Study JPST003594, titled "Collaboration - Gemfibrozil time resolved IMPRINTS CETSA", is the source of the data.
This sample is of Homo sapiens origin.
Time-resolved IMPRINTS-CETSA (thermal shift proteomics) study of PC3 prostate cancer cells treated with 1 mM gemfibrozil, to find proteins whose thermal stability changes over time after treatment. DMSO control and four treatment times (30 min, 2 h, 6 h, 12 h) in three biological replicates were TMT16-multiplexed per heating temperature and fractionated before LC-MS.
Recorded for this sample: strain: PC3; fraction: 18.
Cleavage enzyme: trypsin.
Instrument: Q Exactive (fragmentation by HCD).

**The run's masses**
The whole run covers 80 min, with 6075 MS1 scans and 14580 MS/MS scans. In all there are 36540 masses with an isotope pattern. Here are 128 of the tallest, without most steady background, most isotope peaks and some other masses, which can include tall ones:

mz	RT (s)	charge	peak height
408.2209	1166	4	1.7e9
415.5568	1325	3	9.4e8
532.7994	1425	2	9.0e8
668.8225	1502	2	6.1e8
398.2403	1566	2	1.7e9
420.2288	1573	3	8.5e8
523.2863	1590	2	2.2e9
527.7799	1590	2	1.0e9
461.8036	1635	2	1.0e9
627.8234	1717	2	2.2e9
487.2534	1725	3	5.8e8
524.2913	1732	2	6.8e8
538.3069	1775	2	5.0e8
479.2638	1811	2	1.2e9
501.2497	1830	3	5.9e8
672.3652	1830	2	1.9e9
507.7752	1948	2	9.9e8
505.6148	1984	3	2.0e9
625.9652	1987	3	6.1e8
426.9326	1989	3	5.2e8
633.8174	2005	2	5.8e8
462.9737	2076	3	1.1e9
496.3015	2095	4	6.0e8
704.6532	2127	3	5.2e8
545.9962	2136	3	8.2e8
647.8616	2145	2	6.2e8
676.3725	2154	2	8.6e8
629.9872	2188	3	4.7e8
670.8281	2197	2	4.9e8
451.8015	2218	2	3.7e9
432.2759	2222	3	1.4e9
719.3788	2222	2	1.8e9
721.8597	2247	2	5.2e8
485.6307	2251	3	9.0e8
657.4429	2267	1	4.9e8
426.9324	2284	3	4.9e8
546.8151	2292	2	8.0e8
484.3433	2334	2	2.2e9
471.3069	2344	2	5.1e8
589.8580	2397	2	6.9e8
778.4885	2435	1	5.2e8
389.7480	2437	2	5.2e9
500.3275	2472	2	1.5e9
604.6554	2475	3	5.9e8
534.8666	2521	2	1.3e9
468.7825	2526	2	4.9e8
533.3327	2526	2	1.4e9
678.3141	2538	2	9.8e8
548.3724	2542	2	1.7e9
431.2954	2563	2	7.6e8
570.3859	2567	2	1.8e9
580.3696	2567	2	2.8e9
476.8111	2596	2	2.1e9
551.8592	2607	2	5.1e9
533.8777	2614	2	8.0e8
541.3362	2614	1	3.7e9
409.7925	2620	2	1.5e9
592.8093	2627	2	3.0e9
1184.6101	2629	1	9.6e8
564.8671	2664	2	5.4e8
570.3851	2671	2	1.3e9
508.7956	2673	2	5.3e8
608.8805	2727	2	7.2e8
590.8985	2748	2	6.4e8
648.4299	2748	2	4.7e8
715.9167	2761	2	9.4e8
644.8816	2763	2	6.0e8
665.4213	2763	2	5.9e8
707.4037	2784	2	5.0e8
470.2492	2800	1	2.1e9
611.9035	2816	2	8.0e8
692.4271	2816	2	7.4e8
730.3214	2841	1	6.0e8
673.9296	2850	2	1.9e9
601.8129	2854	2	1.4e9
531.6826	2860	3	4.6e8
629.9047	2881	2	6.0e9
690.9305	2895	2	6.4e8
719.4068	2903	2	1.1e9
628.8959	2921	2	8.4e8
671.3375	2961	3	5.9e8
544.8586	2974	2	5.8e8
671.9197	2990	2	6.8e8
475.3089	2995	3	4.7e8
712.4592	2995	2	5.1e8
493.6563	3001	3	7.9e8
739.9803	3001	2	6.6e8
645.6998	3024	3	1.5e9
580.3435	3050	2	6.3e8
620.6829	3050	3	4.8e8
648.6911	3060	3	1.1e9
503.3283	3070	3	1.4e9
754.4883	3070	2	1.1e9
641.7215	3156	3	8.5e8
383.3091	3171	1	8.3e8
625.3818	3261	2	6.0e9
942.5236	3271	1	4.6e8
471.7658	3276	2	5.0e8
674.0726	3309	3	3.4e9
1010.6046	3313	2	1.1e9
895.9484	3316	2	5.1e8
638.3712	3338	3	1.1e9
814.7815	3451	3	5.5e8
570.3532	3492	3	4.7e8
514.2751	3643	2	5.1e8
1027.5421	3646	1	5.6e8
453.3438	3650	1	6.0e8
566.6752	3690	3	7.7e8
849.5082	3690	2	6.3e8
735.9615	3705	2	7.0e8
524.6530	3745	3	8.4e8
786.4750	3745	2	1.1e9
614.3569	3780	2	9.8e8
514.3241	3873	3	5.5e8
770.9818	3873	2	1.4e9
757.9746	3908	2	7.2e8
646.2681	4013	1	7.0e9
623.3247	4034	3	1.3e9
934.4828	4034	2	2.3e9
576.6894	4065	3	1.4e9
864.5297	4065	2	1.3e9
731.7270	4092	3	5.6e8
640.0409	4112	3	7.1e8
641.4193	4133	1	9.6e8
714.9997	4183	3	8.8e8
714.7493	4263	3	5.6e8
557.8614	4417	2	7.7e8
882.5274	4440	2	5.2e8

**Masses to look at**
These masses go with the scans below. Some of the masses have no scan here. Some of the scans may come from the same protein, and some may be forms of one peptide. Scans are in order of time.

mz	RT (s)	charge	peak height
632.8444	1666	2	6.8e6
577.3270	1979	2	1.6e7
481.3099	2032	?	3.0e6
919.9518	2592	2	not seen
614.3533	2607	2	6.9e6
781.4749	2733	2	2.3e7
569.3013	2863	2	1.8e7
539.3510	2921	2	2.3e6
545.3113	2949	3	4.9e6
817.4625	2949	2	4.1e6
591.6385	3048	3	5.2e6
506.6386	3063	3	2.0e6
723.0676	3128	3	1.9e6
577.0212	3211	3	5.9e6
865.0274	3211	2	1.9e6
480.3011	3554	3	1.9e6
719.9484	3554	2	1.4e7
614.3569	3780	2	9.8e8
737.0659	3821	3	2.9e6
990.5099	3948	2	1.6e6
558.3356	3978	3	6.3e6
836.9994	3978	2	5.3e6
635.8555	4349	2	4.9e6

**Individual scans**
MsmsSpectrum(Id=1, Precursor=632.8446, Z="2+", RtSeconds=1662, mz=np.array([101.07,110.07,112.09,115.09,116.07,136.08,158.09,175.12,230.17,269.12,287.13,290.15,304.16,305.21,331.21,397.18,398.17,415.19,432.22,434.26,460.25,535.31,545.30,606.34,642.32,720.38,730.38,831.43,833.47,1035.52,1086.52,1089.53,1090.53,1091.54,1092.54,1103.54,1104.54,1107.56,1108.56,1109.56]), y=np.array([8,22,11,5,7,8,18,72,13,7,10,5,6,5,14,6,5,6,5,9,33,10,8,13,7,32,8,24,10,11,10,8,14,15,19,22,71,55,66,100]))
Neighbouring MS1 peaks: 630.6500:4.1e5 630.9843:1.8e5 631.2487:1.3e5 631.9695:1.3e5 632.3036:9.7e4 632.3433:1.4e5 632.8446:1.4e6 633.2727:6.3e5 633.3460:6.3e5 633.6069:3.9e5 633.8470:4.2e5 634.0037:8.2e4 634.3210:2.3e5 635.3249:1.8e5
Labelled peaks: y1 +R (175.12), y2 +E (304.16), y3 +Q (432.22), y4 +L (545.30), y6 +AN (730.38), y7 +T (831.43), b1 +(+304.21)-E (434.26), b2 +T (535.31), b3 +A (606.34), b4 +N (720.38), b5 +L (833.47), y1-NH3 (158.09), y2-NH3 (287.13), y3-NH3 (415.19), y5-NH3 (642.32), imm. Q (101.07), imm. R-NH3 (112.09), tag ion (305.21)
First choice: (+304.21)-ETANLQER, confident
From: Biorientation of chromosomes in cell division protein 1-like 1 (BOD1L1, Q8NFC6)

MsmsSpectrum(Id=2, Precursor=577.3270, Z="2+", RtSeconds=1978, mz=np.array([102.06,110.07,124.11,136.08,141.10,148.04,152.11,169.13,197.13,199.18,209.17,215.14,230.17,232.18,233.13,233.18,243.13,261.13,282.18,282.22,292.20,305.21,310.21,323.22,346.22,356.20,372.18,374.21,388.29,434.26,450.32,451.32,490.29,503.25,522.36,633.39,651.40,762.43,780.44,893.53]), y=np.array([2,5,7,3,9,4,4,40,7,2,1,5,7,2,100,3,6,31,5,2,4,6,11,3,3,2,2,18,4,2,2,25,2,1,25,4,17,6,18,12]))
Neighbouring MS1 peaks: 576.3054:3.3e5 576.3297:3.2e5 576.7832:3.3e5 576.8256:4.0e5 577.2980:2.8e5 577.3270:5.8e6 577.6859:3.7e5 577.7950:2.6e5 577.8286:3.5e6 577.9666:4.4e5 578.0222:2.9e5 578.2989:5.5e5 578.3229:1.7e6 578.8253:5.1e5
Labelled peaks: y1 +K(+304.21) (451.32), y2 +A (522.36), y3 +E (651.40), y4 +E (780.44), y5 +I (893.53), b2 +M(+15.99)I (261.13), b3 +I (374.21), b4 +E (503.25), y3-H2O (633.39), y4-H2O (762.43), b2-CH4SO (197.13), b3-CH4SO (310.21), b3-H2O (356.20), a2 (233.13), a3 (346.22), IE-CO internal (215.14), IE internal (243.13), IEE internal (372.18), imm. E (102.06), tag ion (305.21)
First choice: M(+15.99)IIEEAK(+304.21), leaning; alternatively M(+15.99)LLEEAK(+304.21), doubtful
From: T-complex protein 1 subunit epsilon (CCT5, P48643) (or a close relative)

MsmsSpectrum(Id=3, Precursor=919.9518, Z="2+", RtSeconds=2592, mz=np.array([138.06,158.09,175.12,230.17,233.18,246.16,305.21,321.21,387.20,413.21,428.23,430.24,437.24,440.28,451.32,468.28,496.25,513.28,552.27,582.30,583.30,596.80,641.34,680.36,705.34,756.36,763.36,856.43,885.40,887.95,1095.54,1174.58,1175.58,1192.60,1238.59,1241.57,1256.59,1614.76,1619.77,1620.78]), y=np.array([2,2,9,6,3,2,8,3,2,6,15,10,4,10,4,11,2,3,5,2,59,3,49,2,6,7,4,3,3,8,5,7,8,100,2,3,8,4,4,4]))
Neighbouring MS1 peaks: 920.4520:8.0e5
Labelled peaks: y1 +R (175.12), y2 +A (246.16), y4 +PS (430.24), y7 +GAM(+15.99) (705.34), y12 (1256.59), b1 +(+304.21)-Y (468.28), b2 +D (583.30), b3 +P (680.36), y1-NH3 (158.09), y4-NH3 (413.21), y5-CH4SO (513.28), y7-CH4SO (641.34), y8-CH4SO (756.36), y9-CH4SO (885.40), y11-CH4SO (1095.54), y12-CH4SO (1192.60), y12-H2O (1238.59), a1 (440.28), precursor-CH4SO^2 (887.95), PPLE internal (437.24), PPLED internal (552.27), tag ion (305.21)
First choice: (+304.21)-YDPPLEDGAM(+15.99)PSAR, leaning
From: F-actin-capping protein subunit beta (CAPZB, P47756), if the peptide is right

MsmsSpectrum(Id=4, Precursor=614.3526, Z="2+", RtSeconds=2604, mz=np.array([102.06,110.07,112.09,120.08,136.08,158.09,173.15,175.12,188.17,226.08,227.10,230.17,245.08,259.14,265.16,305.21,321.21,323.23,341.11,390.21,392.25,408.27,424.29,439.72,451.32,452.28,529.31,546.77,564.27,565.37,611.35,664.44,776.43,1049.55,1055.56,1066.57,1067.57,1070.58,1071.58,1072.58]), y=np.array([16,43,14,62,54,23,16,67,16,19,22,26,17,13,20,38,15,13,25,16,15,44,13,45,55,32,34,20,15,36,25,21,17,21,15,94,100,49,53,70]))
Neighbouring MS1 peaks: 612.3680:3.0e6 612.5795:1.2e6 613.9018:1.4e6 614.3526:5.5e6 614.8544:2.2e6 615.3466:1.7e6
Labelled peaks: y1 +R (175.12), y4 +GGT (390.21), y6 +SS (564.27), y8 +LV (776.43), b1 +(+304.21)-F (452.28), b2 +L (565.37), b3 +V (664.44), y1-NH3 (158.09), y2-NH3 (259.14), a1 (424.29), imm. R-NH3 (112.09), imm. F (120.08), tag ion (305.21)
First choice: (+304.21)-FLVSSGGTR, confident
From: Centrosomal protein of 170 kDa (CEP170, Q5SW79)

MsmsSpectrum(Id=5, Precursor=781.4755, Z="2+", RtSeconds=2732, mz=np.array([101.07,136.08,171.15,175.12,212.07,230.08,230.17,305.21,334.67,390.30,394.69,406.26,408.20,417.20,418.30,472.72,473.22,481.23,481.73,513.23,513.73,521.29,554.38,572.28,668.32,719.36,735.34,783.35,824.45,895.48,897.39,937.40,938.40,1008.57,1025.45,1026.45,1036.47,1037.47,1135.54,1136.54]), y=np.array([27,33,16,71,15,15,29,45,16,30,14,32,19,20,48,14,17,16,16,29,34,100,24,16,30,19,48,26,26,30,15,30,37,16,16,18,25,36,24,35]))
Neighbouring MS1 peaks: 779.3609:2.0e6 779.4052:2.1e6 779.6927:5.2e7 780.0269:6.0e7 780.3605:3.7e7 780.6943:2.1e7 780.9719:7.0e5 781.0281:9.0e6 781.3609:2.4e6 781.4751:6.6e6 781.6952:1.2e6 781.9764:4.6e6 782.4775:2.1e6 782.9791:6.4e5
Labelled peaks: none
First choice: no peptide assigned

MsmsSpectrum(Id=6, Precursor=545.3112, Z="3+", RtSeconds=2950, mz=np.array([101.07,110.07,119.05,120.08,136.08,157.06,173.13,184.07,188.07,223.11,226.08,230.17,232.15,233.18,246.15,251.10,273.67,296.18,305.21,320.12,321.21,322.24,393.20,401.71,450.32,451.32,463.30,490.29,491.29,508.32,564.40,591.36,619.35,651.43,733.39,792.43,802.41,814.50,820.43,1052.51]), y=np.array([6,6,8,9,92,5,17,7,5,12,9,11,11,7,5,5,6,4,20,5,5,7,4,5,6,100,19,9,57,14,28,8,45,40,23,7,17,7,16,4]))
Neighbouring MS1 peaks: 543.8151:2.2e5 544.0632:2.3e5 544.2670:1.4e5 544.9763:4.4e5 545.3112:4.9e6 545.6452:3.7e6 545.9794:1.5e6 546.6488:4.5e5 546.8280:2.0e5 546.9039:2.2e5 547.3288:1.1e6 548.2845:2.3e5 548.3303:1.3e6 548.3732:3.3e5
Labelled peaks: y1 +K(+304.21) (451.32), y2 +I (564.40), y3 +S (651.43), y4 +Y (814.50), b1 +(+304.21)-W (491.29), b2 +Q (619.35), b3 +N (733.39), b4 +S (820.43), b4-H2O (802.41), b6-H2O (1052.51), a1 (463.30), a2 (591.36), a4 (792.43), SY-CO internal (223.11), SY internal (251.10), imm. Q (101.07), imm. Y (136.08), tag ion (305.21)
First choice: (+304.21)-WQNSYSIK(+304.21), confident
From: Ubiquitin-conjugating enzyme E2 variant 2 (UBE2V2, Q15819) (or a close relative)

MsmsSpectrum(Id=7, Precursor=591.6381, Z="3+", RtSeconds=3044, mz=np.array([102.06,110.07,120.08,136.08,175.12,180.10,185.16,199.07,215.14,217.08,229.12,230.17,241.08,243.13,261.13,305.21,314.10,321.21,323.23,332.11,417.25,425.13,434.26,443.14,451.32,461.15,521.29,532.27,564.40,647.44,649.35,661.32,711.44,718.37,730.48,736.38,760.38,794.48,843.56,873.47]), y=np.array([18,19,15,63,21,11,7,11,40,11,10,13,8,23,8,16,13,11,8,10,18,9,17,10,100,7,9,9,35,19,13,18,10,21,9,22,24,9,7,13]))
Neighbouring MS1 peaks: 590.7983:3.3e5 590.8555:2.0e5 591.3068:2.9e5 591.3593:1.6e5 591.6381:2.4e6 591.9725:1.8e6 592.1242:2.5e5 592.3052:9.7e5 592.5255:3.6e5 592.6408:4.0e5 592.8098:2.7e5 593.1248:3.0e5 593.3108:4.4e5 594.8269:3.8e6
Labelled peaks: y1 +R (175.12), y3 +LE (417.25), y4 +D (532.27), y5 +E (661.32), y6 +V (760.38), y7 +L (873.47), b1 +(+304.21)-E (434.26), b2 +S (521.29), b3 +Q (649.35), b4 +S (736.38), b4-H2O (718.37), imm. E (102.06), imm. Y (136.08), tag ion (305.21)
First choice: (+304.21)-ESQSYLVEDLER selected as M+1, confident
From: Apoptosis-associated speck-like protein containing a CARD (PYCARD, Q9ULZ3)

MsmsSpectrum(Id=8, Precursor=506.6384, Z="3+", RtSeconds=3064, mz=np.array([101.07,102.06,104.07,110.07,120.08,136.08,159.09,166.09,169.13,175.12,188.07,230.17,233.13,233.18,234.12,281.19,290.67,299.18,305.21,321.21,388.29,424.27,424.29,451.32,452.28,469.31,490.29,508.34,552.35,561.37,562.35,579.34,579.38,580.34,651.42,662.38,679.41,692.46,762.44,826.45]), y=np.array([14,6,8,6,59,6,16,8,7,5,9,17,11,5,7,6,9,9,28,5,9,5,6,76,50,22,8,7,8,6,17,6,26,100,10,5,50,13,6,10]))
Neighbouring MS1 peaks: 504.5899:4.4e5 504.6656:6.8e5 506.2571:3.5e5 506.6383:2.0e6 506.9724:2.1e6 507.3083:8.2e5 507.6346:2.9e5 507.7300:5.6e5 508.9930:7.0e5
Labelled peaks: y1 +K(+304.21) (451.32), y2 +Q (579.38), y3 +I (692.46), b1 +(+304.21)-F (452.28), b2 +Q (580.34), b3 +V (679.41), b4 +M(+15.99) (826.45), y2-H2O (561.37), y2-NH3 (562.35), b3-NH3 (662.38), b4-CH4SO (762.44), a1 (424.29), a2 (552.35), a3 (651.42), imm. Q (101.07), imm. F (120.08), tag ion (305.21)
First choice: (+304.21)-FQVM(+15.99)IQK(+304.21), confident
From: Trafficking protein particle complex subunit 6B (TRAPPC6B, Q86SZ2)

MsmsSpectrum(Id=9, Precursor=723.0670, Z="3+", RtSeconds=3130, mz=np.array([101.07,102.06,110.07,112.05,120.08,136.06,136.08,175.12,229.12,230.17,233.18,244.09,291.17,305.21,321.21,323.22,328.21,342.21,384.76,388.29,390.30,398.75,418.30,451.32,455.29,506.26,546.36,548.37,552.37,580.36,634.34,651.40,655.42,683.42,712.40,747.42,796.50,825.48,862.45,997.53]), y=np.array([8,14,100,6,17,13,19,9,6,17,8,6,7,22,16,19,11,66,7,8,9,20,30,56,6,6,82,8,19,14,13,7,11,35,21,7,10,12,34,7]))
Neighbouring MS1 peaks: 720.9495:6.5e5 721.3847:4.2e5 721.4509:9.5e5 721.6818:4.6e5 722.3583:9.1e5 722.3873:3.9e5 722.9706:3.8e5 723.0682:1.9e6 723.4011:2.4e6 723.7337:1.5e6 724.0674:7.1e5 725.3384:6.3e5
Labelled peaks: y1 +K(+304.21) (451.32), y2 +T (552.37), y3 +C(+57.02) (712.40), y4 +L (825.48), y6 +GN(+0.98) (997.53), b1 +(+304.21)-I (418.30), b2 +Q (546.36), b3 +H (683.42), b3^2 (342.21), b4 +I (796.50), b4^2 (398.75), b5^2 +L (455.29), a1 (390.30), a3 (655.42), N(+0.98)L internal (229.12), imm. Q (101.07), imm. H (110.07), tag ion (305.21)
First choice: (+304.21)-IQHILC(+57.02)TGN(+0.98)LC(+57.02)TK(+304.21), confident
From: Vacuolar protein sorting-associated protein 29 (VPS29, Q9UBQ0)

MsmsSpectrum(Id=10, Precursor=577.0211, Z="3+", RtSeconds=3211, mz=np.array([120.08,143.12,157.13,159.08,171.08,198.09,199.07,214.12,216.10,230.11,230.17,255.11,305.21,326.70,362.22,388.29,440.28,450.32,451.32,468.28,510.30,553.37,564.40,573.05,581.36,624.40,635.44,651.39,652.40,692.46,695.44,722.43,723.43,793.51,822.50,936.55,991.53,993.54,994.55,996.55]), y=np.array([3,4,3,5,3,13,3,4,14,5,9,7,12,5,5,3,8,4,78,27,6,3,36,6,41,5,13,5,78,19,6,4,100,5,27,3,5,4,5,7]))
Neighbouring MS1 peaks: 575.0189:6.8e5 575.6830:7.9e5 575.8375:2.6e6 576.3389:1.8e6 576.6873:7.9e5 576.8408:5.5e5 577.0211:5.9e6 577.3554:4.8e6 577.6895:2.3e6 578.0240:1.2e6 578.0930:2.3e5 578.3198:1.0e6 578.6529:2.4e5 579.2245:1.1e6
Labelled peaks: y1 +K(+304.21) (451.32), y2 +I (564.40), y3 +A (635.44), y4 +G (692.46), y5 +T (793.51), b1 +(+304.21)-Y (468.28), b2 +L (581.36), b3 +A (652.40), b4 +A (723.43), b5 +V (822.50), b6 +N (936.55), a1 (440.28), a2 (553.37), a3 (624.40), a4 (695.44), TG internal (159.08), NT-H2O internal (198.09), VN internal (214.12), NT internal (216.10), TGA internal (230.11), tag ion (305.21)
First choice: (+304.21)-YLAAVNTGAIK(+304.21), confident
From: Biorientation of chromosomes in cell division protein 1-like 1 (BOD1L1, Q8NFC6)

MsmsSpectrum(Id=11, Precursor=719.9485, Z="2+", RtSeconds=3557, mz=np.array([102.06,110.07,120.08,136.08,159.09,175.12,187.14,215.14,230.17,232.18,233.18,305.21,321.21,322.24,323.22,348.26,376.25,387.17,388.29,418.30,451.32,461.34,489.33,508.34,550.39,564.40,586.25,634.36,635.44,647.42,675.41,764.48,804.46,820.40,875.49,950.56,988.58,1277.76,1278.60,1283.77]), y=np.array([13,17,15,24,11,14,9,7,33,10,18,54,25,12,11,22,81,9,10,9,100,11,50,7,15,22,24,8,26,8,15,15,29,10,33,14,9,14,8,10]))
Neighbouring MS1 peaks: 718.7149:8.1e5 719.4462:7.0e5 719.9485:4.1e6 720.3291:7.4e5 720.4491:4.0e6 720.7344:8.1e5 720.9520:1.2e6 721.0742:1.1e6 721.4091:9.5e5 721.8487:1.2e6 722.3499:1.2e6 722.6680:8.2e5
Labelled peaks: y1 +K(+304.21) (451.32), y2 +I (564.40), y3 +A (635.44), y4 +E (764.48), y5 +W (950.56), b1 +(+304.21)-A (376.25), b2 +I (489.33), b3 +W (675.41), b4 +E (804.46), b5 +A (875.49), b6 +I (988.58), a1 (348.26), a2 (461.34), a3 (647.42), WEA internal (387.17), imm. E (102.06), imm. W (159.09), tag ion (305.21)
First choice: (+304.21)-AIWEAIK(+304.21), confident
From: Bifunctional glutamate/proline--tRNA ligase (EPRS1, P07814)

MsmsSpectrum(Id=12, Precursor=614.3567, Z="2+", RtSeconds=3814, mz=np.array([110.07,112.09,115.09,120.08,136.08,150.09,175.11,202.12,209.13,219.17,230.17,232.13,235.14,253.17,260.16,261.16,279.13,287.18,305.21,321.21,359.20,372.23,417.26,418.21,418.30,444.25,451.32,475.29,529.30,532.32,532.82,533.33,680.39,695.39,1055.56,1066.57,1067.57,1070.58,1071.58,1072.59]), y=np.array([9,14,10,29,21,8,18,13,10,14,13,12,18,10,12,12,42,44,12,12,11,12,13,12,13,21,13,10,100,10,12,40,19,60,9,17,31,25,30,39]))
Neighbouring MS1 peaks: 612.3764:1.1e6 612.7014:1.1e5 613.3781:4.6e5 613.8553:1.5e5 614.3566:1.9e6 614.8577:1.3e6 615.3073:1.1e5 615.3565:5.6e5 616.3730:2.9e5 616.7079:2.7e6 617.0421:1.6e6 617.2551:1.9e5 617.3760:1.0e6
Labelled peaks: y2 +PY (279.13), y5 +FLR (695.39), b1 +(+304.21)-L (418.30), b2 +D (533.33), b3 +F (680.39), b5^2 +LR (475.29), y3-NH3 (418.21), FLR internal (417.26), imm. R-NH3 (112.09), imm. F (120.08), imm. Y (136.08), tag ion (305.21)
First choice: (+304.21)-LDFLRPY, fairly confident
From: Proteasome subunit beta type-7 (PSMB7, Q99436)

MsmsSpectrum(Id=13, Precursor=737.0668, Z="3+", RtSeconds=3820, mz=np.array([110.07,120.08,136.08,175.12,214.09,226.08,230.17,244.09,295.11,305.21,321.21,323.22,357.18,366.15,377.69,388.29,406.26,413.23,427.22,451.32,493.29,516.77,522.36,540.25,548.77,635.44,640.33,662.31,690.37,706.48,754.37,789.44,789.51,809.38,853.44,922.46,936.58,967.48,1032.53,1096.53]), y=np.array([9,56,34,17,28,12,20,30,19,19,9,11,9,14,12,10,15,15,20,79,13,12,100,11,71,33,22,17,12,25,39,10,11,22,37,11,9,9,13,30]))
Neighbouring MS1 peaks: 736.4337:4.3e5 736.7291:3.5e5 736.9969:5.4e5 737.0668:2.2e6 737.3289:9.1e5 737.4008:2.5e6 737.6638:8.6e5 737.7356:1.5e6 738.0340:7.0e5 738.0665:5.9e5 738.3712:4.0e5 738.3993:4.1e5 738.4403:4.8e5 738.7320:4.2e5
Labelled peaks: y1 +K(+304.21) (451.32), y2 +A (522.36), y3 +I (635.44), y4 +A (706.48), b1 +(+304.21)-T (406.26), b2 +S (493.29), b3 +M(+15.99) (640.33), b4 +N (754.37), b5 +V (853.44), b6 +N (967.48), b7 +E (1096.53), y5-CH4SO (789.51), y6-CH4SO (936.58), b4-CH4SO (690.37), b5-CH4SO (789.44), b7-CH4SO (1032.53), NE-H2O internal (226.08), NE internal (244.09), FM(+15.99) internal (295.11), NEI internal (357.18), FM(+15.99)A internal (366.15), imm. F (120.08), tag ion (305.21)
First choice: (+304.21)-TSM(+15.99)NVNEIFM(+15.99)AIAK(+304.21), confident
From: Ras-related protein Rab-5A (RAB5A, P20339)

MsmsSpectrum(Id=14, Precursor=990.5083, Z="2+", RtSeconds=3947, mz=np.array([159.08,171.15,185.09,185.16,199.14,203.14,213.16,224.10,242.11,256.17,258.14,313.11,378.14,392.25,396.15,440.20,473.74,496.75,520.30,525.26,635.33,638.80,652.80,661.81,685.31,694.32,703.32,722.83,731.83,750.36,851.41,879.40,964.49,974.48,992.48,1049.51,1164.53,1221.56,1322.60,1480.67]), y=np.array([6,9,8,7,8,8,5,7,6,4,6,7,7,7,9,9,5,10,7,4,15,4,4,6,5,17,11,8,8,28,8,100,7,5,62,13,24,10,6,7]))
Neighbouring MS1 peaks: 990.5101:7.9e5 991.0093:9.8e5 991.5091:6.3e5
Labelled peaks: y2 +LA (203.14), b1 +(+304.21)-S (392.25), b2 +Q (520.30), b3 +D (635.33), b4 +D (750.36), b5 +E (879.40), b6 +I (992.48), b7 +G (1049.51), b8 +D (1164.53), b9 +G (1221.56), b10 +T (1322.60), b12 +TG (1480.67), b6-H2O (974.48), a5 (851.41), a6 (964.49), GT internal (159.08), VV-CO internal (171.15), VL-CO internal (185.16), VV internal (199.14), VL internal (213.16), GVV internal (256.17), TGV internal (258.14)
First choice: (+304.21)-SQDDEIGDGTTGVVVLA, confident
From: T-complex protein 1 subunit epsilon (CCT5, P48643)

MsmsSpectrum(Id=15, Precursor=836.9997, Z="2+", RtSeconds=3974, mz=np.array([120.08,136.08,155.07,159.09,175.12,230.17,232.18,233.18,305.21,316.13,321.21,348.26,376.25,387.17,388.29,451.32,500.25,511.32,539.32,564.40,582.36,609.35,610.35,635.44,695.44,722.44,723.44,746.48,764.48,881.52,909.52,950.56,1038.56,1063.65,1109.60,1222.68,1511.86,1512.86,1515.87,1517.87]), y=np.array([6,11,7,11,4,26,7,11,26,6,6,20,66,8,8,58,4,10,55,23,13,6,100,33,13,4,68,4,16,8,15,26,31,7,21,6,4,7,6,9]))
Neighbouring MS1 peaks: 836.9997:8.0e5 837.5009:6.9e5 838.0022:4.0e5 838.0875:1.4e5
Against scan 11, this peptide measures about 234.10 Da heavier. Shared peaks include that scan's b1, y1, y2, y3, y4 and y5. Moved by the same mass: that scan's b2 to 723.44 (b4 here), b3 to 909.52 (b5 here), b4 to 1038.56 (b6 here), b5 to 1109.60 (b7 here), b6 to 1222.68 (b8 here).
Labelled peaks: y1 +K(+304.21) (451.32), y2 +I (564.40), y3 +A (635.44), y4 +E (764.48), y5 +W (950.56), y6 +I (1063.65), b1 +(+304.21)-A (376.25), b2 +Y (539.32), b3 +A (610.35), b4 +I (723.44), b5 +W (909.52), b6 +E (1038.56), b7 +A (1109.60), b8 +I (1222.68), y4-H2O (746.48), a1 (348.26), a2 (511.32), a3 (582.36), a4 (695.44), a5 (881.52), WE internal (316.13), WEA internal (387.17), AIWE internal (500.25), imm. Y (136.08), imm. W (159.09), tag ion (305.21)
First choice: (+304.21)-AYAIWEAIK(+304.21), confident
From: Bifunctional glutamate/proline--tRNA ligase (EPRS1, P07814)

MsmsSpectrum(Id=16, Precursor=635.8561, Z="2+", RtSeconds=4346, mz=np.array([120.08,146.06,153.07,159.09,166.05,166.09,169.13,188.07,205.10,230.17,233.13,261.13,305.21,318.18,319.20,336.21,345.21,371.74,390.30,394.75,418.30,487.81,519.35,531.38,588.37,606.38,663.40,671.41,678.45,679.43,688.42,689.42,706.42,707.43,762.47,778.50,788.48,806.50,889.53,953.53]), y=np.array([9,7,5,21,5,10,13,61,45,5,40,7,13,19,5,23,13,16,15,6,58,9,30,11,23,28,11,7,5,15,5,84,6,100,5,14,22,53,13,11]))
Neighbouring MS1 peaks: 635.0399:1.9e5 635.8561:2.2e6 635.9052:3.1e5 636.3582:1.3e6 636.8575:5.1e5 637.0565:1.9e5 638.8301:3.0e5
Labelled peaks: y1 +W (205.10), y2 +L (318.18), b1 +(+304.21)-L (418.30), b2 +T (519.35), b3 +S (606.38), b4 +T (707.43), b5 +V (806.50), b6 +M(+15.99) (953.53), b3-H2O (588.37), b4-H2O (689.42), b5-H2O (788.48), b6-CH4SO (889.53), a1 (390.30), a4 (679.43), a5 (778.50), M(+15.99)L-CO internal (233.13), M(+15.99)L internal (261.13), imm. W (159.09), tag ion (305.21)
First choice: (+304.21)-LTSTVM(+15.99)LW, confident
From: F-actin-capping protein subunit beta (CAPZB, P47756)

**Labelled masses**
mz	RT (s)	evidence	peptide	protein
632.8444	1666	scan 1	(+304.21)-ETANLQER	BOD1L1
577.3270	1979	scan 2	M(+15.99)IIEEAK(+304.21) (I or L uncertain)	CCT5 (or a close relative)
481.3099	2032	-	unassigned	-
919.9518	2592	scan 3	(+304.21)-YDPPLEDGAM(+15.99)PSAR (uncertain)	CAPZB, if the peptide is right
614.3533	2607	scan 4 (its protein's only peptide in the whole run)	(+304.21)-FLVSSGGTR	CEP170 (rests on one peptide)
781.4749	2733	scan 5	unassigned	-
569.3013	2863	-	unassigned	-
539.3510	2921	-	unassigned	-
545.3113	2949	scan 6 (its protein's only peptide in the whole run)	(+304.21)-WQNSYSIK(+304.21)	UBE2V2 (or a close relative) (rests on one peptide)
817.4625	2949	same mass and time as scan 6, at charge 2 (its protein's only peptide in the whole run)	(+304.21)-WQNSYSIK(+304.21)	UBE2V2 (or a close relative) (rests on one peptide)
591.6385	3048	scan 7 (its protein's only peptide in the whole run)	(+304.21)-ESQSYLVEDLER selected as M+1	PYCARD (rests on one peptide)
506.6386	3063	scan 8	(+304.21)-FQVM(+15.99)IQK(+304.21)	TRAPPC6B
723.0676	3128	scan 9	(+304.21)-IQHILC(+57.02)TGN(+0.98)LC(+57.02)TK(+304.21)	VPS29
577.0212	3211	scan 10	(+304.21)-YLAAVNTGAIK(+304.21)	BOD1L1
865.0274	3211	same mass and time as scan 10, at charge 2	(+304.21)-YLAAVNTGAIK(+304.21)	BOD1L1
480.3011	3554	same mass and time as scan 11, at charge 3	(+304.21)-AIWEAIK(+304.21)	EPRS1
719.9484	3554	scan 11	(+304.21)-AIWEAIK(+304.21)	EPRS1
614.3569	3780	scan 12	(+304.21)-LDFLRPY	PSMB7
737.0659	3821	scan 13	(+304.21)-TSM(+15.99)NVNEIFM(+15.99)AIAK(+304.21)	RAB5A
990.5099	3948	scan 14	(+304.21)-SQDDEIGDGTTGVVVLA	CCT5
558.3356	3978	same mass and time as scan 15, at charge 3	(+304.21)-AYAIWEAIK(+304.21)	EPRS1
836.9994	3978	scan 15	(+304.21)-AYAIWEAIK(+304.21)	EPRS1
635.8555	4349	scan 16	(+304.21)-LTSTVM(+15.99)LW	CAPZB

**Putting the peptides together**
- Scans 1 and 10: 2 peptides of Biorientation of chromosomes in cell division protein 1-like 1 (BOD1L1, Q8NFC6). These scans cover residues 2525-2535 and 2922-2929 of its 3051 residues.
- Scans 2 and 14: 2 peptides of T-complex protein 1 subunit epsilon (CCT5, P48643). These scans cover residues 97-113 and 393-399 of its 541 residues. 1 of the peptides could also come from a close relative.
- Scans 11 and 15: 2 peptides of Bifunctional glutamate/proline--tRNA ligase (EPRS1, P07814). These scans cover residues 1053-1061 of its 1512 residues.